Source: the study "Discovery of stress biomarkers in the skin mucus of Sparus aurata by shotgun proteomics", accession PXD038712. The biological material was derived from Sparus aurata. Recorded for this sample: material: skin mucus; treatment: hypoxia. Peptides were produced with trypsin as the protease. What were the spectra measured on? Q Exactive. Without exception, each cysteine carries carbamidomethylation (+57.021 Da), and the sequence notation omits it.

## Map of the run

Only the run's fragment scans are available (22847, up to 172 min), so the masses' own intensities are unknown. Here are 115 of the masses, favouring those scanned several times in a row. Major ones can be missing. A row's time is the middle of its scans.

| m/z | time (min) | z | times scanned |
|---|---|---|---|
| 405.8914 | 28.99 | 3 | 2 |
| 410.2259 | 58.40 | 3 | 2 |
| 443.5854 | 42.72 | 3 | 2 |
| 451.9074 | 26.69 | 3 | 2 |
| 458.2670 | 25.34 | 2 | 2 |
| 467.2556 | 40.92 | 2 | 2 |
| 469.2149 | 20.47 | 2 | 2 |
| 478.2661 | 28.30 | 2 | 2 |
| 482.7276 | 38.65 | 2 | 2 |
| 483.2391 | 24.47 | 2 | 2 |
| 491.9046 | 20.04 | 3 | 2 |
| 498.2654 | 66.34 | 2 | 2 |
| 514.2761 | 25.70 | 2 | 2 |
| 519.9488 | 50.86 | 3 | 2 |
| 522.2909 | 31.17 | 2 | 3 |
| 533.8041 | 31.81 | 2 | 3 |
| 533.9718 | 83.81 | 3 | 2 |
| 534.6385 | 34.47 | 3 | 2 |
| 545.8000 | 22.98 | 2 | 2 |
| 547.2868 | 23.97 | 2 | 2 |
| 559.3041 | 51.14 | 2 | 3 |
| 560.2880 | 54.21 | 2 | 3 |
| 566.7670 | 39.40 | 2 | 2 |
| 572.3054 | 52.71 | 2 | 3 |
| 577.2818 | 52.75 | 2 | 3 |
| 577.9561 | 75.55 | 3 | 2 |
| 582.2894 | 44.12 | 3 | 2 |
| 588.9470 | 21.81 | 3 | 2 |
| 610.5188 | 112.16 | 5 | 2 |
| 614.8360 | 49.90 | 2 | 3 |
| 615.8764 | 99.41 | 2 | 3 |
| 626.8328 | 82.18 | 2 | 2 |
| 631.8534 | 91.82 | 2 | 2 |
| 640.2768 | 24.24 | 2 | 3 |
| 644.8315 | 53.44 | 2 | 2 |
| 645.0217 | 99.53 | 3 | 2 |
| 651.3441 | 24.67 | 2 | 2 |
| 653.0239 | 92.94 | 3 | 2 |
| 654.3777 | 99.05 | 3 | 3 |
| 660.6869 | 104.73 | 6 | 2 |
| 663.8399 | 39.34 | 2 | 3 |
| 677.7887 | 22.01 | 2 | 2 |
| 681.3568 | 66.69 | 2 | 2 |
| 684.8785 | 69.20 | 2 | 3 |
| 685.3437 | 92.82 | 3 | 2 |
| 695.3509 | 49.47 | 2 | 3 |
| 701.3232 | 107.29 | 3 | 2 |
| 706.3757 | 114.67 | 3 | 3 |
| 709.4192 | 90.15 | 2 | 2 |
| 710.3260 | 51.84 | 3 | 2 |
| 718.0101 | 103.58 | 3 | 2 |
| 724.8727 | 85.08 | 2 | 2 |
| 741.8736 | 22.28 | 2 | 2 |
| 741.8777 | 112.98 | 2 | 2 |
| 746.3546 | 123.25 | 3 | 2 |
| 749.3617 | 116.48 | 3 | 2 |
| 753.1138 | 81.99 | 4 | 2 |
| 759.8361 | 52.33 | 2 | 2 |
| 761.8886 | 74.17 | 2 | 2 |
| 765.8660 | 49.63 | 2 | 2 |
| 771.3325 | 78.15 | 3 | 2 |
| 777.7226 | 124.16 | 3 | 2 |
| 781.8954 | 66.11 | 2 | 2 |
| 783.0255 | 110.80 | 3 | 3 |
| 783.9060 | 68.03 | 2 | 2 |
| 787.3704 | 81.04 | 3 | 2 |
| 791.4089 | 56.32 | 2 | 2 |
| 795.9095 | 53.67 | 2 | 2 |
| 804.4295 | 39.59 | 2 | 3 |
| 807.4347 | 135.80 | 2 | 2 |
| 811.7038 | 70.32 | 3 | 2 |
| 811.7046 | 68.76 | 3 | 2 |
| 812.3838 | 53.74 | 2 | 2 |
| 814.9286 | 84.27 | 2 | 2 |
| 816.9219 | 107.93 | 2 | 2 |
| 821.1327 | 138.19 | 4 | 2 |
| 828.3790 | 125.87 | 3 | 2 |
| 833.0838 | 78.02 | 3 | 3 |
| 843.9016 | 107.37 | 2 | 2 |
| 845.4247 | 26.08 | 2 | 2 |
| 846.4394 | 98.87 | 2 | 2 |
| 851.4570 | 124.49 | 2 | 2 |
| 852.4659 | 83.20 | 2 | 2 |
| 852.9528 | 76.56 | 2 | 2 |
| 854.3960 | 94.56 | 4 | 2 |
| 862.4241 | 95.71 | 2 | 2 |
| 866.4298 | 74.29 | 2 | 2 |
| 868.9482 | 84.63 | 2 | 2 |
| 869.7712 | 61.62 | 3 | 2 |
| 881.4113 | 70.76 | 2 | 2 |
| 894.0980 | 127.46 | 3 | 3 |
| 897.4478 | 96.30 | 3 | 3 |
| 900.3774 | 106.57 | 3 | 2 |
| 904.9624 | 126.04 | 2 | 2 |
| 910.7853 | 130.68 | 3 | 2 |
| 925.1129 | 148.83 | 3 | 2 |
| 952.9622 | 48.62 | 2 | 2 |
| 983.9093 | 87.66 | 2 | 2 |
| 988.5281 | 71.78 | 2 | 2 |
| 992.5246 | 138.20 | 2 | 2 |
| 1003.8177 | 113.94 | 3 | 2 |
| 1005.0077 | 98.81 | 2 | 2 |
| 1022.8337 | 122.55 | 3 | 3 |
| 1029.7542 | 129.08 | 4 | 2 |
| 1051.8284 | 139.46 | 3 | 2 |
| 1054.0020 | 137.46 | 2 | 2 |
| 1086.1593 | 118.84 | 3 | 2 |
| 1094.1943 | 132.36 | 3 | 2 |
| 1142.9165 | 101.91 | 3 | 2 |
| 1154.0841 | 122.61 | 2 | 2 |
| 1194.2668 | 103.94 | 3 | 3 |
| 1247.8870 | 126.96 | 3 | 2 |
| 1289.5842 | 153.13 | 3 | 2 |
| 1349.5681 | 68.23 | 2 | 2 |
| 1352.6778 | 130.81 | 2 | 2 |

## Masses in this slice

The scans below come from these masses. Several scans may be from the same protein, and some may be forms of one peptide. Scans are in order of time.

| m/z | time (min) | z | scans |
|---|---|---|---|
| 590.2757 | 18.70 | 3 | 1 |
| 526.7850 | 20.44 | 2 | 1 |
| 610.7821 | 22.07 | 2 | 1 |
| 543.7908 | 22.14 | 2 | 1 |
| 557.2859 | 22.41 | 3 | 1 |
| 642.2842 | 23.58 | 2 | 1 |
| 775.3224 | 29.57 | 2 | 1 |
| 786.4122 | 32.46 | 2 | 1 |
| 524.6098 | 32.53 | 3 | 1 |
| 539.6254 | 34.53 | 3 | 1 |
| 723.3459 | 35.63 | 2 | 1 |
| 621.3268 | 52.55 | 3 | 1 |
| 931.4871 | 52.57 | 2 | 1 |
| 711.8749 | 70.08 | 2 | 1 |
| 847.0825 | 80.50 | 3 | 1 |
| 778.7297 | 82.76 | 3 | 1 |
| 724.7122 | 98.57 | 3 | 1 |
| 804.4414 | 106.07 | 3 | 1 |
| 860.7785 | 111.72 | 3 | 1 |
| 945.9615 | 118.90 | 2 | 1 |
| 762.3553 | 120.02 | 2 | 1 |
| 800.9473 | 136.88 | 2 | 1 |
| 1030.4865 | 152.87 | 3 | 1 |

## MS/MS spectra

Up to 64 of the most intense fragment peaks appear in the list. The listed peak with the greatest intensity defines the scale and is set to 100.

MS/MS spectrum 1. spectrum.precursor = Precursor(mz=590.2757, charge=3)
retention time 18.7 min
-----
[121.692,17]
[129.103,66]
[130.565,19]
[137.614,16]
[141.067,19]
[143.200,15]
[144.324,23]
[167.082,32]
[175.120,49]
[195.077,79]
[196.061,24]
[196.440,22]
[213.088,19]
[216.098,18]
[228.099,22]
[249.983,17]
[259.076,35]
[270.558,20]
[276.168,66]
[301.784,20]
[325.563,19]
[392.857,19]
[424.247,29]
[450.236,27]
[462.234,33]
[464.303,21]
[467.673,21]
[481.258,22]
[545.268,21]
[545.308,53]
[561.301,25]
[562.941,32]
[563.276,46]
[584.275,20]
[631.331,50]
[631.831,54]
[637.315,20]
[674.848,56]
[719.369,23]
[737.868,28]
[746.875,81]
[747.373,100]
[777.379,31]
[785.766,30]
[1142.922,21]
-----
Sequences that fit:
- EM[+15.9949]GSSGDKDTALETRR - 90%
From: Bifunctional purine biosynthesis protein ATIC (ATIC, A0A671WYC6)
Fragment annotation:
-----
[121.692,17] "none"
[129.103,66] "none"
[130.565,19] "none"
[137.614,16] "none"
[141.067,19] "none"
[143.200,15] "none"
[144.324,23] "none"
[167.082,32] "none"
[175.120,49] "y1"
[195.077,79] "none"
[196.061,24] "none"
[196.440,22] "none"
[213.088,19] "b2-CH4SO"
[216.098,18] "none"
[228.099,22] "none"
[249.983,17] "none"
[259.076,35] "b2-H2O"
[270.558,20] "none"
[276.168,66] "none"
[301.784,20] "none"
[325.563,19] "none"
[392.857,19] "none"
[424.247,29] "none"
[450.236,27] "none"
[462.234,33] "none"
[464.303,21] "none"
[467.673,21] "none"
[481.258,22] "y8^2"
[545.268,21] "none"
[545.308,53] "y9^2"
[561.301,25] "none"
[562.941,32] "none"
[563.276,46] "none"
[584.275,20] "p-H2O^3"
[631.331,50] "y11^2"
[631.831,54] "y11^2 13C"
[637.315,20] "none"
[674.848,56] "y12^2"
[719.369,23] "none"
[737.868,28] "y14-H2O^2"
[746.875,81] "y14^2"
[747.373,100] "y14^2 13C"
[777.379,31] "none"
[785.766,30] "none"
[1142.922,21] "none"
-----

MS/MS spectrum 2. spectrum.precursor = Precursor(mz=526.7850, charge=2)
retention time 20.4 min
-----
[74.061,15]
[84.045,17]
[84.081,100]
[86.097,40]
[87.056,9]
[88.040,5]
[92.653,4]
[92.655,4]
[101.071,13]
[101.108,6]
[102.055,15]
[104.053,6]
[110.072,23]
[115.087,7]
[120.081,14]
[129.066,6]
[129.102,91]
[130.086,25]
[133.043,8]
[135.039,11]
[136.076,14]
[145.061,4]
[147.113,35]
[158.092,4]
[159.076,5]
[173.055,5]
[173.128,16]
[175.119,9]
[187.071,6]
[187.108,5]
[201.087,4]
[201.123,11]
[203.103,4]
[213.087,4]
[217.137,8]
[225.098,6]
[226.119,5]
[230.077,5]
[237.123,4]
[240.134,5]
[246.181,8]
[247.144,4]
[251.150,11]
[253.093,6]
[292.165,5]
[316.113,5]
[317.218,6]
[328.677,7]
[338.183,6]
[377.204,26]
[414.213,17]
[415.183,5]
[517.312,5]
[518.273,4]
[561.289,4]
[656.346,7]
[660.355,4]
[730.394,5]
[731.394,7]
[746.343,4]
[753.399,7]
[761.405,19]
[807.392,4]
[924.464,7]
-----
Sequences that fit:
- KYTVDEAVK - 99%
From: Plectin b (LOC115567390, A0A671WSJ2)
Fragment annotation:
-----
[74.061,15] "Imm-T"
[84.045,17] "Imm-E-H2O"
[84.081,100] "Imm-K-NH3"
[86.097,40] "none"
[87.056,9] "none"
[88.040,5] "Imm-D"
[92.653,4] "none"
[92.655,4] "none"
[101.071,13] "none"
[101.108,6] "a1"
[102.055,15] "Imm-E"
[104.053,6] "none"
[110.072,23] "none"
[115.087,7] "none"
[120.081,14] "none"
[129.066,6] "none"
[129.102,91] "y1-H2O"
[130.086,25] "y1-NH3"
[133.043,8] "none"
[135.039,11] "none"
[136.076,14] "Imm-Y"
[145.061,4] "none"
[147.113,35] "y1"
[158.092,4] "none"
[159.076,5] "none"
[173.055,5] "none"
[173.128,16] "none"
[175.119,9] "none"
[187.071,6] "none"
[187.108,5] "none"
[201.087,4] "none"
[201.123,11] "none"
[203.103,4] "none"
[213.087,4] "none"
[217.137,8] "none"
[225.098,6] "none"
[226.119,5] "none"
[230.077,5] "none"
[237.123,4] "none"
[240.134,5] "none"
[246.181,8] "y2"
[247.144,4] "none"
[251.150,11] "none"
[253.093,6] "none"
[292.165,5] "b2"
[316.113,5] "none"
[317.218,6] "y3"
[328.677,7] "none"
[338.183,6] "none"
[377.204,26] "none"
[414.213,17] "none"
[415.183,5] "none"
[517.312,5] "none"
[518.273,4] "p-NH3^2"
[561.289,4] "y5"
[656.346,7] "none"
[660.355,4] "y6"
[730.394,5] "none"
[731.394,7] "none"
[746.343,4] "none"
[753.399,7] "none"
[761.405,19] "y7"
[807.392,4] "b7"
[924.464,7] "y8"
-----

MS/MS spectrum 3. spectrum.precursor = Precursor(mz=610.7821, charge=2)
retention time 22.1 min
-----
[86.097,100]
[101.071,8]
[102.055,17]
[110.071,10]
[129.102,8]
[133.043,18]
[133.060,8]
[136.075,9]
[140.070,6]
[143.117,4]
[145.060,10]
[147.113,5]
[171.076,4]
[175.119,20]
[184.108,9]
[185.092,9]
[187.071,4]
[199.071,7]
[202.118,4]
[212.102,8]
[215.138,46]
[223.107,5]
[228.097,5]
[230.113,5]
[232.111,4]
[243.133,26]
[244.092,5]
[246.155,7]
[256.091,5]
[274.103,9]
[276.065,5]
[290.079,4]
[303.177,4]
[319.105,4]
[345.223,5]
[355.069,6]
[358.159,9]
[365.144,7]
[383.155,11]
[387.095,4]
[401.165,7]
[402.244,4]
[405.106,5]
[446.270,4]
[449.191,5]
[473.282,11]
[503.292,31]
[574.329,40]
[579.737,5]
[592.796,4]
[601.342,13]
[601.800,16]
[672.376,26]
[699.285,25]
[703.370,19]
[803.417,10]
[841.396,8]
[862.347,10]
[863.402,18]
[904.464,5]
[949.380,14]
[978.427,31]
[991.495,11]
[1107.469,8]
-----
Sequences that fit:
- IEDCEAGTVAR - 99%
From: Plectin b (LOC115567390, A0A671WSJ2)
Fragment annotation:
-----
[86.097,100] "Imm-L/I"
[101.071,8] "none"
[102.055,17] "Imm-E"
[110.071,10] "none"
[129.102,8] "none"
[133.043,18] "Imm-C(cam)"
[133.060,8] "none"
[136.075,9] "none"
[140.070,6] "none"
[143.117,4] "none"
[145.060,10] "none"
[147.113,5] "none"
[171.076,4] "none"
[175.119,20] "y1"
[184.108,9] "none"
[185.092,9] "none"
[187.071,4] "none"
[199.071,7] "none"
[202.118,4] "none"
[212.102,8] "int. AGT-H2O"
[215.138,46] "a2"
[223.107,5] "none"
[228.097,5] "none"
[230.113,5] "int. AGT"
[232.111,4] "none"
[243.133,26] "b2"
[244.092,5] "none"
[246.155,7] "y2"
[256.091,5] "none"
[274.103,9] "none"
[276.065,5] "int. DC"
[290.079,4] "int. CE"
[303.177,4] "none"
[319.105,4] "none"
[345.223,5] "y3"
[355.069,6] "none"
[358.159,9] "b3"
[365.144,7] "none"
[383.155,11] "none"
[387.095,4] "int. EDC-H2O"
[401.165,7] "none"
[402.244,4] "none"
[405.106,5] "int. EDC"
[446.270,4] "y4"
[449.191,5] "none"
[473.282,11] "none"
[503.292,31] "y5"
[574.329,40] "y6"
[579.737,5] "none"
[592.796,4] "none"
[601.342,13] "none"
[601.800,16] "none"
[672.376,26] "none"
[699.285,25] "none"
[703.370,19] "y7"
[803.417,10] "none"
[841.396,8] "none"
[862.347,10] "none"
[863.402,18] "y8"
[904.464,5] "none"
[949.380,14] "none"
[978.427,31] "y9"
[991.495,11] "none"
[1107.469,8] "y10"
-----
Likely also present: SGESYSYNCR (2+, m/z 611.74): 145.060 = b2; 274.103 = b3; 449.191 = y3; 699.285 = y5; 862.347 = y6; 949.380 = y7

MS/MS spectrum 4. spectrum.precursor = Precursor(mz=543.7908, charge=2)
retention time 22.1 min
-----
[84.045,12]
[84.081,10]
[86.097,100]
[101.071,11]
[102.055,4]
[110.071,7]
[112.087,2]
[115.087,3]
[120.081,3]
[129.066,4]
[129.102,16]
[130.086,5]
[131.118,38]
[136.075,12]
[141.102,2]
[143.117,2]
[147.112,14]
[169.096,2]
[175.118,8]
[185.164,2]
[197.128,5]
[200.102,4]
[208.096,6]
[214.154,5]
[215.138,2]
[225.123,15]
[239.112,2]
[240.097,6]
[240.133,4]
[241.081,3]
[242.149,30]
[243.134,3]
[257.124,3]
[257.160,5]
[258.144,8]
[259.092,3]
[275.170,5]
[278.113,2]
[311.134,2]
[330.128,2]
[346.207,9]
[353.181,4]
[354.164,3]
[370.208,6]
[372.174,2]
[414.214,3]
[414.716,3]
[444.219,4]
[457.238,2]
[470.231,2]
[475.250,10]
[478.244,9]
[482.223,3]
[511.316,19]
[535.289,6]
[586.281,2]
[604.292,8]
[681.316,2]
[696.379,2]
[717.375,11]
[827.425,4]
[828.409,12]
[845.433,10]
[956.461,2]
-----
Sequences that fit:
- LQQLEEAQK - 99%
From: Plectin b (LOC115567390, A0A671WSJ2)
Fragment annotation:
-----
[84.045,12] "Imm-E-H2O"
[84.081,10] "Imm-K-NH3"
[86.097,100] "Imm-L/I"
[101.071,11] "Imm-Q"
[102.055,4] "Imm-E"
[110.071,7] "none"
[112.087,2] "none"
[115.087,3] "none"
[120.081,3] "none"
[129.066,4] "none"
[129.102,16] "y1-H2O"
[130.086,5] "y1-NH3"
[131.118,38] "none"
[136.075,12] "none"
[141.102,2] "none"
[143.117,2] "none"
[147.112,14] "y1"
[169.096,2] "none"
[175.118,8] "none"
[185.164,2] "none"
[197.128,5] "none"
[200.102,4] "int. AQ"
[208.096,6] "none"
[214.154,5] "a2"
[215.138,2] "int. LE-CO"
[225.123,15] "b2-NH3"
[239.112,2] "none"
[240.097,6] "none"
[240.133,4] "none"
[241.081,3] "int. EE-H2O"
[242.149,30] "b2"
[243.134,3] "int. LE"
[257.124,3] "int. QQ"
[257.160,5] "y2-H2O"
[258.144,8] "y2-NH3"
[259.092,3] "int. EE"
[275.170,5] "y2"
[278.113,2] "none"
[311.134,2] "none"
[330.128,2] "int. EEA"
[346.207,9] "y3"
[353.181,4] "b3-NH3"
[354.164,3] "int. LEE-H2O"
[370.208,6] "b3"
[372.174,2] "int. LEE"
[414.214,3] "y7-H2O^2"
[414.716,3] "y7-H2O^2 13C"
[444.219,4] "none"
[457.238,2] "y4-H2O"
[470.231,2] "none"
[475.250,10] "y4"
[478.244,9] "y8-H2O^2"
[482.223,3] "none"
[511.316,19] "none"
[535.289,6] "none"
[586.281,2] "y5-H2O"
[604.292,8] "y5"
[681.316,2] "none"
[696.379,2] "none"
[717.375,11] "y6"
[827.425,4] "y7-H2O"
[828.409,12] "y7-NH3"
[845.433,10] "y7"
[956.461,2] "y8-NH3"
-----

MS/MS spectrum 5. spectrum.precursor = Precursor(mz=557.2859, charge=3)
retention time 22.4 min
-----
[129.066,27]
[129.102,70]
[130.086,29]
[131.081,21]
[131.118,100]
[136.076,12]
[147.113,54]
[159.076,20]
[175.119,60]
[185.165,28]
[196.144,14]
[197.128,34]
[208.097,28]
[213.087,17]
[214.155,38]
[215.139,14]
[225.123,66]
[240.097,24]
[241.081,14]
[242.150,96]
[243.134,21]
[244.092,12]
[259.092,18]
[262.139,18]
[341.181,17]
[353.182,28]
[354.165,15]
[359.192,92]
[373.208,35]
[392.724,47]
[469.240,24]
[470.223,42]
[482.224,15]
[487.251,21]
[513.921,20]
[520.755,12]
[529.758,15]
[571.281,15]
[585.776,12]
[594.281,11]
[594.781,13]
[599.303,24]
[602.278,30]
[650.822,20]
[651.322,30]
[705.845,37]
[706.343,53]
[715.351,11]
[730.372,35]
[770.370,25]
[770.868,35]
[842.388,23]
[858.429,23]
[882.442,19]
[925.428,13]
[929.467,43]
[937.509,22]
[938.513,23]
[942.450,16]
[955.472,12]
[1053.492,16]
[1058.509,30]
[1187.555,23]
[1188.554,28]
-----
Against scan 4, this peptide measures about 583.27 Da heavier. Recurring here: that scan's b2 and y1. Moved by the same mass: that scan's y2 to 858.429 (y7 here), y3 to 929.467 (y8 here), y4 to 1058.509 (y9 here), y5 to 1187.555 (y10 here).
Sequences that fit:
- LQQLEEAQKDQPDK - 99%
From: Plectin b (LOC115567390, A0A671WSJ2)
Fragment annotation:
-----
[129.066,27] "none"
[129.102,70] "y1-H2O"
[130.086,29] "y1-NH3"
[131.081,21] "none"
[131.118,100] "none"
[136.076,12] "none"
[147.113,54] "y1"
[159.076,20] "none"
[175.119,60] "none"
[185.165,28] "none"
[196.144,14] "none"
[197.128,34] "none"
[208.097,28] "none"
[213.087,17] "int. PD"
[214.155,38] "a2"
[215.139,14] "int. LE-CO"
[225.123,66] "b2-NH3"
[240.097,24] "none"
[241.081,14] "int. EE-H2O"
[242.150,96] "b2"
[243.134,21] "int. LE"
[244.092,12] "int. DQ"
[259.092,18] "int. EE"
[262.139,18] "y2"
[341.181,17] "y3-H2O"
[353.182,28] "b3-NH3"
[354.165,15] "none"
[359.192,92] "y3"
[373.208,35] "none"
[392.724,47] "none"
[469.240,24] "y4-H2O"
[470.223,42] "y4-NH3"
[482.224,15] "none"
[487.251,21] "y4"
[513.921,20] "none"
[520.755,12] "y9-H2O^2"
[529.758,15] "y9^2"
[571.281,15] "none"
[585.776,12] "none"
[594.281,11] "y10^2"
[594.781,13] "y10^2 13C"
[599.303,24] "none"
[602.278,30] "y5"
[650.822,20] "y11^2"
[651.322,30] "y11^2 13C"
[705.845,37] "y12-H2O^2"
[706.343,53] "y12-NH3^2"
[715.351,11] "none"
[730.372,35] "y6"
[770.370,25] "y13-NH3^2"
[770.868,35] "y13-NH3^2 13C"
[842.388,23] "none"
[858.429,23] "y7"
[882.442,19] "none"
[925.428,13] "none"
[929.467,43] "y8"
[937.509,22] "none"
[938.513,23] "none"
[942.450,16] "none"
[955.472,12] "none"
[1053.492,16] "none"
[1058.509,30] "y9"
[1187.555,23] "y10"
[1188.554,28] "y10 13C"
-----

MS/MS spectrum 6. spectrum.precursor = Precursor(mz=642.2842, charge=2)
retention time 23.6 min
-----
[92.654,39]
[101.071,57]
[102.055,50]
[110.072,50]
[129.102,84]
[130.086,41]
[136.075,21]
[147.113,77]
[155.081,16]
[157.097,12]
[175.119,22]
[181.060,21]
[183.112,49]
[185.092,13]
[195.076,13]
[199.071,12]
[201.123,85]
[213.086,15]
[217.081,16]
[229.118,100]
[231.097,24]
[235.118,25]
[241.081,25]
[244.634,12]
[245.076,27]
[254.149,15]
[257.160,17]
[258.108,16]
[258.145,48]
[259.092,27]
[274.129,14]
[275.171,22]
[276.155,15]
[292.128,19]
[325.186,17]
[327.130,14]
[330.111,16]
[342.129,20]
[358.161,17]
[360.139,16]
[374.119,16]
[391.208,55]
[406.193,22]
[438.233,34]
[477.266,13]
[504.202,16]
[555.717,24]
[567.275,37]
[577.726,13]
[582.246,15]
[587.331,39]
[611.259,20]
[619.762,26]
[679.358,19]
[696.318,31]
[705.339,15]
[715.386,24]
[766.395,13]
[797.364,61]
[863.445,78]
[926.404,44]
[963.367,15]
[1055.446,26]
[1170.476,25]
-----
Sequences that fit:
- LDEETEEYQK - 99%
From: Plectin b (LOC115567390, A0A671WSJ2)
Fragment annotation:
-----
[92.654,39] "none"
[101.071,57] "Imm-Q"
[102.055,50] "Imm-E"
[110.072,50] "none"
[129.102,84] "y1-H2O"
[130.086,41] "y1-NH3"
[136.075,21] "Imm-Y"
[147.113,77] "y1"
[155.081,16] "none"
[157.097,12] "none"
[175.119,22] "none"
[181.060,21] "none"
[183.112,49] "none"
[185.092,13] "none"
[195.076,13] "none"
[199.071,12] "none"
[201.123,85] "a2"
[213.086,15] "none"
[217.081,16] "none"
[229.118,100] "b2"
[231.097,24] "none"
[235.118,25] "none"
[241.081,25] "none"
[244.634,12] "none"
[245.076,27] "none"
[254.149,15] "none"
[257.160,17] "y2-H2O"
[258.108,16] "none"
[258.145,48] "y2-NH3"
[259.092,27] "none"
[274.129,14] "none"
[275.171,22] "y2"
[276.155,15] "none"
[292.128,19] "none"
[325.186,17] "none"
[327.130,14] "none"
[330.111,16] "none"
[342.129,20] "int. EET-H2O"
[358.161,17] "b3"
[360.139,16] "int. EET"
[374.119,16] "int. DEE"
[391.208,55] "none"
[406.193,22] "none"
[438.233,34] "y3"
[477.266,13] "none"
[504.202,16] "none"
[555.717,24] "none"
[567.275,37] "y4"
[577.726,13] "none"
[582.246,15] "none"
[587.331,39] "none"
[611.259,20] "none"
[619.762,26] "none"
[679.358,19] "none"
[696.318,31] "y5"
[705.339,15] "none"
[715.386,24] "none"
[766.395,13] "none"
[797.364,61] "y6"
[863.445,78] "none"
[926.404,44] "y7"
[963.367,15] "none"
[1055.446,26] "y8"
[1170.476,25] "y9"
-----

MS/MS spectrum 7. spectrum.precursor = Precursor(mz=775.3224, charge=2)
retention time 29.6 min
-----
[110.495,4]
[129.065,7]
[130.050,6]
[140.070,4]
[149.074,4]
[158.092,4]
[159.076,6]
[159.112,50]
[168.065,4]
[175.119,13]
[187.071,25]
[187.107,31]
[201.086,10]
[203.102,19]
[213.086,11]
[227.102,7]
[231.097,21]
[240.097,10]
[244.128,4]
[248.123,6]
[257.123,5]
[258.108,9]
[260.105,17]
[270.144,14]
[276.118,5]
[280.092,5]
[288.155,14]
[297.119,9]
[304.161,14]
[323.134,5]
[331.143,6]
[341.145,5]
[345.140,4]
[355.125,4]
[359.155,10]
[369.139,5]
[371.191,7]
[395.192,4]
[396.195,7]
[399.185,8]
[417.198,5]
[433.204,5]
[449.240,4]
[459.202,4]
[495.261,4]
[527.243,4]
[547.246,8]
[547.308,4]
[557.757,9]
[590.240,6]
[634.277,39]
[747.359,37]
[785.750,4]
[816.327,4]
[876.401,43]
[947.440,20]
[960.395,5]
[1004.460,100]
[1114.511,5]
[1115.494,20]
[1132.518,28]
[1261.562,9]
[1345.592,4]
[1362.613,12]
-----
Sequences that fit:
- MQAQMQNQGAGEGEA - 90%
From: Septin (SEPTIN2, A0A671XN93)
Fragment annotation:
-----
[110.495,4] "none"
[129.065,7] "none"
[130.050,6] "none"
[140.070,4] "none"
[149.074,4] "none"
[158.092,4] "none"
[159.076,6] "none"
[159.112,50] "none"
[168.065,4] "none"
[175.119,13] "none"
[187.071,25] "none"
[187.107,31] "none"
[201.086,10] "y2-H2O"
[203.102,19] "none"
[213.086,11] "none"
[227.102,7] "none"
[231.097,21] "none"
[240.097,10] "none"
[244.128,4] "none"
[248.123,6] "none"
[257.123,5] "none"
[258.108,9] "y3-H2O"
[260.105,17] "b2"
[270.144,14] "none"
[276.118,5] "y3"
[280.092,5] "none"
[288.155,14] "none"
[297.119,9] "none"
[304.161,14] "none"
[323.134,5] "none"
[331.143,6] "b3"
[341.145,5] "none"
[345.140,4] "none"
[355.125,4] "none"
[359.155,10] "none"
[369.139,5] "none"
[371.191,7] "none"
[395.192,4] "none"
[396.195,7] "none"
[399.185,8] "none"
[417.198,5] "none"
[433.204,5] "none"
[449.240,4] "none"
[459.202,4] "b4"
[495.261,4] "none"
[527.243,4] "none"
[547.246,8] "none"
[547.308,4] "none"
[557.757,9] "none"
[590.240,6] "b5"
[634.277,39] "none"
[747.359,37] "none"
[785.750,4] "none"
[816.327,4] "none"
[876.401,43] "none"
[947.440,20] "none"
[960.395,5] "b8"
[1004.460,100] "none"
[1114.511,5] "none"
[1115.494,20] "none"
[1132.518,28] "none"
[1261.562,9] "none"
[1345.592,4] "none"
[1362.613,12] "none"
-----
Likely also present: SVTEQGAELSNEER (2+, m/z 774.86): 175.119 = y1; 187.107 = b2; 288.155 = b3; 304.161 = y2; 417.198 = b4; 433.204 = y3; 547.246 = y4; 634.277 = y5; 747.359 = y6; 876.401 = y7; 947.440 = y8; 1004.460 = y9; 1132.518 = y10; 1261.562 = y11; 1362.613 = y12

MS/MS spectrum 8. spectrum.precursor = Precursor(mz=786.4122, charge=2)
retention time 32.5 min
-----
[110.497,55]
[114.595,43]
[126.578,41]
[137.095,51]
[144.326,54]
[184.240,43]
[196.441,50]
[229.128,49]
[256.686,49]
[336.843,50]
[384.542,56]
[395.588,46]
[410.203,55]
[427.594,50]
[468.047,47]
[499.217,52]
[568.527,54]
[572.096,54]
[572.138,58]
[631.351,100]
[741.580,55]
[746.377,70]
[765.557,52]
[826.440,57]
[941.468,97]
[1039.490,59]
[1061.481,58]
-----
Sequences that fit:
- LRQIAEDDLSQQR - 90%
From: Plectin b (LOC115567390, A0A671WSJ2)
Fragment annotation:
-----
[110.497,55] "none"
[114.595,43] "none"
[126.578,41] "none"
[137.095,51] "none"
[144.326,54] "none"
[184.240,43] "none"
[196.441,50] "none"
[229.128,49] "none"
[256.686,49] "none"
[336.843,50] "none"
[384.542,56] "none"
[395.588,46] "none"
[410.203,55] "none"
[427.594,50] "none"
[468.047,47] "none"
[499.217,52] "none"
[568.527,54] "none"
[572.096,54] "none"
[572.138,58] "none"
[631.351,100] "y5"
[741.580,55] "none"
[746.377,70] "y6"
[765.557,52] "none"
[826.440,57] "b7"
[941.468,97] "b8"
[1039.490,59] "none"
[1061.481,58] "y9"
-----

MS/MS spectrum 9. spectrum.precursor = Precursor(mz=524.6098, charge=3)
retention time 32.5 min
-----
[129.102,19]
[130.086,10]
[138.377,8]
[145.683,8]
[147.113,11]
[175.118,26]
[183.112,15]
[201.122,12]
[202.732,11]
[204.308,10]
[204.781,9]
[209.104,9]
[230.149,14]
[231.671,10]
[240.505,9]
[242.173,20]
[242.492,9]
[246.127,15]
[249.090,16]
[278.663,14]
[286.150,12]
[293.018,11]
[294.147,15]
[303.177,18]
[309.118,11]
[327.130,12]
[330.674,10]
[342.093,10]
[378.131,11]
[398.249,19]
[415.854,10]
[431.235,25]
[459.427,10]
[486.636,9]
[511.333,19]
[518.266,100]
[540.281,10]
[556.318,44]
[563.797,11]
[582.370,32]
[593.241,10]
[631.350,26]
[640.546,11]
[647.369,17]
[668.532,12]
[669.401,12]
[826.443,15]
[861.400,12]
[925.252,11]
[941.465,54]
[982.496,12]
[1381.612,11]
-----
The same neutral mass as scan 8, in a different charge state and at about the same time. Recurring here: scan 8's b7, b8 and y5.
Sequences that fit:
- LRQIAEDDLSQQR - 99%
From: Plectin b (LOC115567390, A0A671WSJ2)
Fragment annotation:
-----
[129.102,19] "none"
[130.086,10] "none"
[138.377,8] "none"
[145.683,8] "none"
[147.113,11] "none"
[175.118,26] "y1"
[183.112,15] "int. LS-H2O"
[201.122,12] "int. LS"
[202.732,11] "none"
[204.308,10] "none"
[204.781,9] "none"
[209.104,9] "none"
[230.149,14] "none"
[231.671,10] "none"
[240.505,9] "none"
[242.173,20] "none"
[242.492,9] "none"
[246.127,15] "none"
[249.090,16] "none"
[278.663,14] "none"
[286.150,12] "y2-NH3"
[293.018,11] "none"
[294.147,15] "none"
[303.177,18] "y2"
[309.118,11] "none"
[327.130,12] "none"
[330.674,10] "none"
[342.093,10] "none"
[378.131,11] "none"
[398.249,19] "b3"
[415.854,10] "none"
[431.235,25] "y3"
[459.427,10] "none"
[486.636,9] "none"
[511.333,19] "b4"
[518.266,100] "y4"
[540.281,10] "none"
[556.318,44] "none"
[563.797,11] "none"
[582.370,32] "b5"
[593.241,10] "none"
[631.350,26] "y5"
[640.546,11] "none"
[647.369,17] "none"
[668.532,12] "none"
[669.401,12] "none"
[826.443,15] "b7"
[861.400,12] "y7"
[925.252,11] "none"
[941.465,54] "b8"
[982.496,12] "none"
[1381.612,11] "none"
-----

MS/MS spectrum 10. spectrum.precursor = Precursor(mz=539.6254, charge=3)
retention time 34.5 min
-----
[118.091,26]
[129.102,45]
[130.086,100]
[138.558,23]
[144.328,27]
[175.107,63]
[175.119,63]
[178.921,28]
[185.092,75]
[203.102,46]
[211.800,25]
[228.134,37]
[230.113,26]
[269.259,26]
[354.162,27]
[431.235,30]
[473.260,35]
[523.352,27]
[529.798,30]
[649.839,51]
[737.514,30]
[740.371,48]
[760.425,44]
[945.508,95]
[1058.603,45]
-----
Sequences that fit:
- TTVQELGQTENLKR - 90%
From: Plectin b (LOC115567390, A0A671WSJ2)
Fragment annotation:
-----
[118.091,26] "none"
[129.102,45] "none"
[130.086,100] "none"
[138.558,23] "none"
[144.328,27] "none"
[175.107,63] "a2"
[175.119,63] "y1"
[178.921,28] "none"
[185.092,75] "b2-H2O"
[203.102,46] "b2"
[211.800,25] "none"
[228.134,37] "int. VQ"
[230.113,26] "int. QT"
[269.259,26] "none"
[354.162,27] "none"
[431.235,30] "none"
[473.260,35] "y8^2"
[523.352,27] "none"
[529.798,30] "y9^2"
[649.839,51] "y11-NH3^2"
[737.514,30] "none"
[740.371,48] "none"
[760.425,44] "y6"
[945.508,95] "y8"
[1058.603,45] "y9"
-----

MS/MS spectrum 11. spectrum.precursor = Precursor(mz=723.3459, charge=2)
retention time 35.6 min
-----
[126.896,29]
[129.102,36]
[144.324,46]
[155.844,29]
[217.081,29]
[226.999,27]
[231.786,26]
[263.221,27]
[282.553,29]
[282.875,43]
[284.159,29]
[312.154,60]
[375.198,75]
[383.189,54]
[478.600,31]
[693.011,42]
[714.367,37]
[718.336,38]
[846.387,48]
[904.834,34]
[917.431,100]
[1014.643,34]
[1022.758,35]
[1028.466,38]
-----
Sequences that fit:
- ESLAQAQDIDGGGGK - 90%
From: Ubiquitin-associated protein 1 (UBAP1, A0A671U4E3)
Fragment annotation:
-----
[126.896,29] "none"
[129.102,36] "y1-H2O"
[144.324,46] "none"
[155.844,29] "none"
[217.081,29] "b2"
[226.999,27] "none"
[231.786,26] "none"
[263.221,27] "none"
[282.553,29] "none"
[282.875,43] "none"
[284.159,29] "none"
[312.154,60] "b3-H2O"
[375.198,75] "y5"
[383.189,54] "b4-H2O"
[478.600,31] "none"
[693.011,42] "none"
[714.367,37] "none"
[718.336,38] "y8"
[846.387,48] "y9"
[904.834,34] "none"
[917.431,100] "y10"
[1014.643,34] "none"
[1022.758,35] "none"
[1028.466,38] "y11-NH3"
-----

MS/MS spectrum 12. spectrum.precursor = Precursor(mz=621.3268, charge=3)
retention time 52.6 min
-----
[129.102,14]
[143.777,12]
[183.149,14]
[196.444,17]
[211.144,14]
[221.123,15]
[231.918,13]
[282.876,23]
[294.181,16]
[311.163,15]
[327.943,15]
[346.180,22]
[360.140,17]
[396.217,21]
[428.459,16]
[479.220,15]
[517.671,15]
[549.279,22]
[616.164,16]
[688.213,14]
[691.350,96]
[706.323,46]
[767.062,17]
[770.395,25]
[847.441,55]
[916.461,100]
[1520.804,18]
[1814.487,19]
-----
Sequences that fit:
- HVSPAGAAVGVPLTEEEAK - 90%
From: Bifunctional purine biosynthesis protein ATIC (ATIC, A0A671WYC6)
Fragment annotation:
-----
[129.102,14] "y1-H2O"
[143.777,12] "none"
[183.149,14] "int. PL-CO"
[196.444,17] "none"
[211.144,14] "int. PL"
[221.123,15] "none"
[231.918,13] "none"
[282.876,23] "none"
[294.181,16] "none"
[311.163,15] "none"
[327.943,15] "none"
[346.180,22] "b8^2"
[360.140,17] "int. TEE"
[396.217,21] "none"
[428.459,16] "none"
[479.220,15] "none"
[517.671,15] "none"
[549.279,22] "b6"
[616.164,16] "none"
[688.213,14] "none"
[691.350,96] "b8"
[706.323,46] "y6"
[767.062,17] "none"
[770.395,25] "none"
[847.441,55] "b10"
[916.461,100] "y8"
[1520.804,18] "y16-H2O"
[1814.487,19] "none"
-----

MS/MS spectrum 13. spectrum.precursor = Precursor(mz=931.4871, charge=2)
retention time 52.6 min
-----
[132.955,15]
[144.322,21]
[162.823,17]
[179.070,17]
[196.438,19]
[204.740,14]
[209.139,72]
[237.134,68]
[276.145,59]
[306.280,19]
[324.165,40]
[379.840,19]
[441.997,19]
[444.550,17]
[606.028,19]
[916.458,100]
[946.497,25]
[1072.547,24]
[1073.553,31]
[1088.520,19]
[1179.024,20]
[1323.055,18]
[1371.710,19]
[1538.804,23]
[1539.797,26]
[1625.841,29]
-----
Sequences that fit:
- HVSPAGAAVGVPLTEEEAK - 60%
From: Bifunctional purine biosynthesis protein ATIC (ATIC, A0A671WYC6), if the peptide is right
Fragment annotation:
-----
[132.955,15] "none"
[144.322,21] "none"
[162.823,17] "none"
[179.070,17] "none"
[196.438,19] "none"
[204.740,14] "none"
[209.139,72] "a2"
[237.134,68] "b2"
[276.145,59] "none"
[306.280,19] "none"
[324.165,40] "b3"
[379.840,19] "none"
[441.997,19] "none"
[444.550,17] "none"
[606.028,19] "none"
[916.458,100] "y8"
[946.497,25] "b11"
[1072.547,24] "y10"
[1073.553,31] "y10 13C"
[1088.520,19] "none"
[1179.024,20] "none"
[1323.055,18] "none"
[1371.710,19] "none"
[1538.804,23] "y16"
[1539.797,26] "y16 13C"
[1625.841,29] "y17"
-----

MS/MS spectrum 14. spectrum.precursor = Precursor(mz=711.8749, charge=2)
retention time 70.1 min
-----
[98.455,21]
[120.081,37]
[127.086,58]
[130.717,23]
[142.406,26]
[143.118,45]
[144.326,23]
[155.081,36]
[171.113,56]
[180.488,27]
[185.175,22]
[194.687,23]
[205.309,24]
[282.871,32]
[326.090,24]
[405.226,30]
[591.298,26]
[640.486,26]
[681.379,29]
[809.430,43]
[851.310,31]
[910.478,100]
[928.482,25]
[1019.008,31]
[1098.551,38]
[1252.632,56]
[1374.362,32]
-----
Sequences that fit:
- AVGPSTTQLYMVR - 99%
From: Cytoplasmic FMR1-interacting protein (CYFIP1, A0A671VVB8)
Fragment annotation:
-----
[98.455,21] "none"
[120.081,37] "none"
[127.086,58] "int. GP-CO"
[130.717,23] "none"
[142.406,26] "none"
[143.118,45] "a2"
[144.326,23] "none"
[155.081,36] "int. GP"
[171.113,56] "b2"
[180.488,27] "none"
[185.175,22] "none"
[194.687,23] "none"
[205.309,24] "none"
[282.871,32] "none"
[326.090,24] "none"
[405.226,30] "y3"
[591.298,26] "none"
[640.486,26] "none"
[681.379,29] "y5"
[809.430,43] "y6"
[851.310,31] "none"
[910.478,100] "y7"
[928.482,25] "none"
[1019.008,31] "none"
[1098.551,38] "y9"
[1252.632,56] "y11"
[1374.362,32] "none"
-----

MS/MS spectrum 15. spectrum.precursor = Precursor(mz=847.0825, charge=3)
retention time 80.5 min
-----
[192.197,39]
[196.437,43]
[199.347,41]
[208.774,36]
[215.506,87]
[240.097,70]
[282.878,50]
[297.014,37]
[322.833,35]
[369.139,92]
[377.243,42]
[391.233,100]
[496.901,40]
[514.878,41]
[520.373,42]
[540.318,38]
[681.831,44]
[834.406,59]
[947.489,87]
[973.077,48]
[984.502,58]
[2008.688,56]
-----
Sequences that fit:
- [-17.0265]-QQEITVHKGDECALLNNSQPFK - 60%
From: Plectin b (LOC115567390, A0A671WSJ2), if the peptide is right
Fragment annotation:
-----
[192.197,39] "none"
[196.437,43] "none"
[199.347,41] "none"
[208.774,36] "none"
[215.506,87] "none"
[240.097,70] "b2"
[282.878,50] "none"
[297.014,37] "none"
[322.833,35] "none"
[369.139,92] "b3"
[377.243,42] "none"
[391.233,100] "y3"
[496.901,40] "none"
[514.878,41] "none"
[520.373,42] "none"
[540.318,38] "none"
[681.831,44] "none"
[834.406,59] "y7"
[947.489,87] "b8"
[973.077,48] "none"
[984.502,58] "none"
[2008.688,56] "none"
-----

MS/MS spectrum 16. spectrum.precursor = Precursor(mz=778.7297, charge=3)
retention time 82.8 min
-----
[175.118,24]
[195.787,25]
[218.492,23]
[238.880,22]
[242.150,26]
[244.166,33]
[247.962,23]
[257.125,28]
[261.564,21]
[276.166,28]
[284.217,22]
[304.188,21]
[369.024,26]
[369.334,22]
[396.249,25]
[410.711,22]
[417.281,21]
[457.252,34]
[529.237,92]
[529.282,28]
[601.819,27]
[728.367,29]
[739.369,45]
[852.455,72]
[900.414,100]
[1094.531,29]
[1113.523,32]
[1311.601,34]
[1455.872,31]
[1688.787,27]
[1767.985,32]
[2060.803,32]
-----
Sequences that fit:
- RADADPLIQQLNVGDAAEPQGR - 90%
From: Cartilage acidic protein 1a (CRTAC-2, A1XIL8)
Fragment annotation:
-----
[175.118,24] "y1"
[195.787,25] "none"
[218.492,23] "none"
[238.880,22] "none"
[242.150,26] "int. IQ"
[244.166,33] "none"
[247.962,23] "none"
[257.125,28] "int. QQ"
[261.564,21] "none"
[276.166,28] "none"
[284.217,22] "none"
[304.188,21] "none"
[369.024,26] "none"
[369.334,22] "none"
[396.249,25] "none"
[410.711,22] "none"
[417.281,21] "none"
[457.252,34] "y4"
[529.237,92] "b5"
[529.282,28] "none"
[601.819,27] "none"
[728.367,29] "y7"
[739.369,45] "b7"
[852.455,72] "b8"
[900.414,100] "y9"
[1094.531,29] "none"
[1113.523,32] "y11"
[1311.601,34] "none"
[1455.872,31] "none"
[1688.787,27] "none"
[1767.985,32] "none"
[2060.803,32] "none"
-----

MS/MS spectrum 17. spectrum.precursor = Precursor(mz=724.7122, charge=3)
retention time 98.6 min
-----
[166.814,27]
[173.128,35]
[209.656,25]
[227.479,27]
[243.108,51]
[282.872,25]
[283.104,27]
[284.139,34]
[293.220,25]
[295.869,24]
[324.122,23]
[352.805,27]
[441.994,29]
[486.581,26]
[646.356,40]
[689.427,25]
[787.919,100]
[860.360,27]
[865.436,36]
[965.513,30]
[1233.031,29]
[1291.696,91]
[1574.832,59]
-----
Sequences that fit:
- NQGANIPWPASNRYETLLK - 60%
From: Cytoplasmic FMR1-interacting protein (CYFIP1, A0A671VVB8), if the peptide is right
Fragment annotation:
-----
[166.814,27] "none"
[173.128,35] "none"
[209.656,25] "none"
[227.479,27] "none"
[243.108,51] "b2"
[282.872,25] "none"
[283.104,27] "b3-NH3"
[284.139,34] "int. PW"
[293.220,25] "none"
[295.869,24] "none"
[324.122,23] "none"
[352.805,27] "none"
[441.994,29] "none"
[486.581,26] "none"
[646.356,40] "y11^2"
[689.427,25] "none"
[787.919,100] "y13^2"
[860.360,27] "none"
[865.436,36] "none"
[965.513,30] "y17^2"
[1233.031,29] "none"
[1291.696,91] "y11"
[1574.832,59] "y13"
-----

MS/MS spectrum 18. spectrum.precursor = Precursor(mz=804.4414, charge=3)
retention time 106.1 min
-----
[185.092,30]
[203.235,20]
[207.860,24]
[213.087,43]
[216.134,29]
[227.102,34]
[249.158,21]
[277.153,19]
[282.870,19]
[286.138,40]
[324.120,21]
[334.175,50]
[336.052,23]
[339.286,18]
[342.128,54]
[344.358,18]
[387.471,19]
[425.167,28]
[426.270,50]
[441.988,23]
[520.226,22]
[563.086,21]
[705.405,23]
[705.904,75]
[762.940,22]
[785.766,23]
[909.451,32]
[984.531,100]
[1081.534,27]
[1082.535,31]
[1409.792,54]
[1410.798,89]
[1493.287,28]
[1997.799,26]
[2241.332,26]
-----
Sequences that fit:
- DPETGLYILPLSKPQSPTVVEK - 60%
From: Plectin b (LOC115567390, A0A671WSJ2), if the peptide is right
Fragment annotation:
-----
[185.092,30] "a2"
[203.235,20] "none"
[207.860,24] "none"
[213.087,43] "b2"
[216.134,29] "none"
[227.102,34] "none"
[249.158,21] "none"
[277.153,19] "none"
[282.870,19] "none"
[286.138,40] "int. SPT"
[324.120,21] "b3-H2O"
[334.175,50] "int. GLY"
[336.052,23] "none"
[339.286,18] "none"
[342.128,54] "b3"
[344.358,18] "none"
[387.471,19] "none"
[425.167,28] "b4-H2O"
[426.270,50] "int. PLSK"
[441.988,23] "none"
[520.226,22] "none"
[563.086,21] "none"
[705.405,23] "y13^2"
[705.904,75] "none"
[762.940,22] "none"
[785.766,23] "none"
[909.451,32] "none"
[984.531,100] "y9"
[1081.534,27] "none"
[1082.535,31] "none"
[1409.792,54] "y13"
[1410.798,89] "y13 13C"
[1493.287,28] "none"
[1997.799,26] "none"
[2241.332,26] "none"
-----

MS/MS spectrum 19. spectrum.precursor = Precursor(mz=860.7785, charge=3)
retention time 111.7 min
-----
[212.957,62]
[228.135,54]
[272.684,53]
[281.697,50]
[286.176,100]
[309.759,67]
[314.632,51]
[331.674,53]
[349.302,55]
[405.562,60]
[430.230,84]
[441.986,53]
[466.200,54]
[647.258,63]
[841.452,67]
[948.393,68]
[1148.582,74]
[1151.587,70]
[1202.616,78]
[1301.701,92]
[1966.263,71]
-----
Sequences that fit: none found

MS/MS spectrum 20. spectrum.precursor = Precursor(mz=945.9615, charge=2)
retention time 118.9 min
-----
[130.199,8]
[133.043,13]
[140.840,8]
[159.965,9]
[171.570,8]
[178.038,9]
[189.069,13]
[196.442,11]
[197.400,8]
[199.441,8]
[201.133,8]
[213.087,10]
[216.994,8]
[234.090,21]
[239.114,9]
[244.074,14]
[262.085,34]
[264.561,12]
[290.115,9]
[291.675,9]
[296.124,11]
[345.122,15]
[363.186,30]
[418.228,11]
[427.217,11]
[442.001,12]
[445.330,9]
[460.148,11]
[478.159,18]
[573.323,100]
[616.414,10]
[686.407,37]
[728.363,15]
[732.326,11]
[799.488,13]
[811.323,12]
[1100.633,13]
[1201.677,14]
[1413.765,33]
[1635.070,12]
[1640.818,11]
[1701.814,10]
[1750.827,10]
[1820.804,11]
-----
Sequences that fit:
- CTTDPDTGMLLLPITDK - 99%
From: Plectin b (LOC115567390, A0A671WSJ2)
Fragment annotation:
-----
[130.199,8] "none"
[133.043,13] "a1"
[140.840,8] "none"
[159.965,9] "none"
[171.570,8] "none"
[178.038,9] "none"
[189.069,13] "int. GM"
[196.442,11] "none"
[197.400,8] "none"
[199.441,8] "none"
[201.133,8] "none"
[213.087,10] "int. DP"
[216.994,8] "none"
[234.090,21] "a2"
[239.114,9] "none"
[244.074,14] "b2-H2O"
[262.085,34] "b2"
[264.561,12] "none"
[290.115,9] "int. TGM"
[291.675,9] "none"
[296.124,11] "none"
[345.122,15] "b3-H2O"
[363.186,30] "y3"
[418.228,11] "none"
[427.217,11] "int. PITD"
[442.001,12] "none"
[445.330,9] "none"
[460.148,11] "b4-H2O"
[478.159,18] "b4"
[573.323,100] "y5"
[616.414,10] "none"
[686.407,37] "y6"
[728.363,15] "none"
[732.326,11] "none"
[799.488,13] "y7"
[811.323,12] "none"
[1100.633,13] "y10"
[1201.677,14] "y11"
[1413.765,33] "y13"
[1635.070,12] "none"
[1640.818,11] "none"
[1701.814,10] "none"
[1750.827,10] "none"
[1820.804,11] "none"
-----

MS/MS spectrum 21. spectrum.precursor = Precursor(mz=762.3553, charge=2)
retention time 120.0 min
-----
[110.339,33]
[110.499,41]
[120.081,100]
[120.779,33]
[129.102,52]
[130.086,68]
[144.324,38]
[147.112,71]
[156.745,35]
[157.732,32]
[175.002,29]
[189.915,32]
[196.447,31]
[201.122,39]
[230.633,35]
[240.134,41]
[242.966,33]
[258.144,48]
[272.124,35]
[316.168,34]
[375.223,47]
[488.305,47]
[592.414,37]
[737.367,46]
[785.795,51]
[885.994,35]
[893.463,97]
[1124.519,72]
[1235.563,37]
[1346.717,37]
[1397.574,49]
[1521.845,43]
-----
Sequences that fit:
- DGVQCAFEELVEK - 99%
From: small monomeric GTPase (RAB18, A0A671V167)
Fragment annotation:
-----
[110.339,33] "none"
[110.499,41] "none"
[120.081,100] "Imm-F"
[120.779,33] "none"
[129.102,52] "y1-H2O"
[130.086,68] "y1-NH3"
[144.324,38] "none"
[147.112,71] "y1"
[156.745,35] "none"
[157.732,32] "none"
[175.002,29] "none"
[189.915,32] "none"
[196.447,31] "none"
[201.122,39] "none"
[230.633,35] "none"
[240.134,41] "none"
[242.966,33] "none"
[258.144,48] "y2-H2O"
[272.124,35] "b3"
[316.168,34] "none"
[375.223,47] "y3"
[488.305,47] "y4"
[592.414,37] "none"
[737.367,46] "none"
[785.795,51] "none"
[885.994,35] "none"
[893.463,97] "y7"
[1124.519,72] "y9"
[1235.563,37] "y10-NH3"
[1346.717,37] "none"
[1397.574,49] "none"
[1521.845,43] "none"
-----

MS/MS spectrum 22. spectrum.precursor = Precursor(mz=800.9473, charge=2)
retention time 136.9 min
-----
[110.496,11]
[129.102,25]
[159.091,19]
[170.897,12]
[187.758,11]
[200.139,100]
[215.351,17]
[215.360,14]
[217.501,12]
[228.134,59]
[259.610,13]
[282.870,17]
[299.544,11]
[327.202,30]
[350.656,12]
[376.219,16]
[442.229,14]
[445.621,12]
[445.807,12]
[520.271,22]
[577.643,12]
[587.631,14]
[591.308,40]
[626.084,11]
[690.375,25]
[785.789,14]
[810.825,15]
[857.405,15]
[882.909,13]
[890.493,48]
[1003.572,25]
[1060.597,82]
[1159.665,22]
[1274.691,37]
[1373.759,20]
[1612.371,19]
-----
Sequences that fit:
- NLVDVGLSLVASGGTAK - 99%
From: Bifunctional purine biosynthesis protein ATIC (ATIC, A0A671WYC6)
Fragment annotation:
-----
[110.496,11] "none"
[129.102,25] "y1-H2O"
[159.091,19] "none"
[170.897,12] "none"
[187.758,11] "none"
[200.139,100] "a2"
[215.351,17] "none"
[215.360,14] "none"
[217.501,12] "none"
[228.134,59] "b2"
[259.610,13] "none"
[282.870,17] "none"
[299.544,11] "none"
[327.202,30] "b3"
[350.656,12] "none"
[376.219,16] "y4"
[442.229,14] "b4"
[445.621,12] "none"
[445.807,12] "none"
[520.271,22] "y6"
[577.643,12] "none"
[587.631,14] "none"
[591.308,40] "y7"
[626.084,11] "none"
[690.375,25] "y8"
[785.789,14] "none"
[810.825,15] "none"
[857.405,15] "none"
[882.909,13] "none"
[890.493,48] "y10"
[1003.572,25] "y11"
[1060.597,82] "y12"
[1159.665,22] "y13"
[1274.691,37] "y14"
[1373.759,20] "y15"
[1612.371,19] "none"
-----

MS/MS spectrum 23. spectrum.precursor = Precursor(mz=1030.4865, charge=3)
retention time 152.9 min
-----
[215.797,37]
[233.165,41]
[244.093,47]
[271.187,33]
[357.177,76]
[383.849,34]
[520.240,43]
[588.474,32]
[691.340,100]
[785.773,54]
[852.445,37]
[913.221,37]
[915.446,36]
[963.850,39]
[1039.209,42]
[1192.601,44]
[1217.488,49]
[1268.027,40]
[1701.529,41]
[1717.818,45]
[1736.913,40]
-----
Sequences that fit: no confident match

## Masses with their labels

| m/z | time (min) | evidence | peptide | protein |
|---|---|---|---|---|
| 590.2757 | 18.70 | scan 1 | EM[+15.9949]GSSGDKDTALETRR | ATIC |
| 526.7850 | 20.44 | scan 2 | KYTVDEAVK | Plectin b (A0A671WSJ2) |
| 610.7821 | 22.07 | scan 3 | IEDCEAGTVAR | Plectin b (A0A671WSJ2) |
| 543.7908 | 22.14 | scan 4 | LQQLEEAQK | Plectin b (A0A671WSJ2) |
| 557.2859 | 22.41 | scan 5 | LQQLEEAQKDQPDK | Plectin b (A0A671WSJ2) |
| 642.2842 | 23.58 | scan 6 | LDEETEEYQK | Plectin b (A0A671WSJ2) |
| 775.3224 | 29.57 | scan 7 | MQAQMQNQGAGEGEA | SEPTIN2 |
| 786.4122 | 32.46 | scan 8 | LRQIAEDDLSQQR | Plectin b (A0A671WSJ2) |
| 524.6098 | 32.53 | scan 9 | LRQIAEDDLSQQR | Plectin b (A0A671WSJ2) |
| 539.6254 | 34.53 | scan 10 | TTVQELGQTENLKR | Plectin b (A0A671WSJ2) |
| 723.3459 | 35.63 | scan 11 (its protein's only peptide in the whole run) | ESLAQAQDIDGGGGK | UBAP1 (rests on one peptide) |
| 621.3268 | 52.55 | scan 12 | HVSPAGAAVGVPLTEEEAK | ATIC |
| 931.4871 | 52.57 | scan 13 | HVSPAGAAVGVPLTEEEAK (uncertain) | ATIC, if the peptide is right |
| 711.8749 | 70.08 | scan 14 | AVGPSTTQLYMVR | CYFIP1 |
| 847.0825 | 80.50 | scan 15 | [-17.0265]-QQEITVHKGDECALLNNSQPFK (uncertain) | Plectin b (A0A671WSJ2), if the peptide is right |
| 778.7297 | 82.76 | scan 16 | RADADPLIQQLNVGDAAEPQGR | CRTAC-2 |
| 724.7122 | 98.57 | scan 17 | NQGANIPWPASNRYETLLK (uncertain) | CYFIP1, if the peptide is right |
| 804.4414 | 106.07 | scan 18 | DPETGLYILPLSKPQSPTVVEK (uncertain) | Plectin b (A0A671WSJ2), if the peptide is right |
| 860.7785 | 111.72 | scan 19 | unlabelled | - |
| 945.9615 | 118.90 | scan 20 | CTTDPDTGMLLLPITDK | Plectin b (A0A671WSJ2) |
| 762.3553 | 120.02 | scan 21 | DGVQCAFEELVEK | RAB18 |
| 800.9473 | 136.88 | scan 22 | NLVDVGLSLVASGGTAK | ATIC |
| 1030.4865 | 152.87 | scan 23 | unlabelled | - |

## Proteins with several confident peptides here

- Scans 1, 12 and 22: 3 peptides of Bifunctional purine biosynthesis protein ATIC (ATIC, A0A671WYC6). These scans cover residues 23-39, 157-172 and 267-285 of its 591 residues. Scan 13 may belong here too.
- Scans 2, 3, 4, 5, 6, 8, 9, 10 and 20: 8 peptides of Plectin b (LOC115567390, A0A671WSJ2). These scans cover residues 1050-1060, 2338-2350, 2402-2411, 2643-2656, 2723-2736, 2916-2932 and 3119-3127 of its 4581 residues. Scans 15 and 18 may belong here too.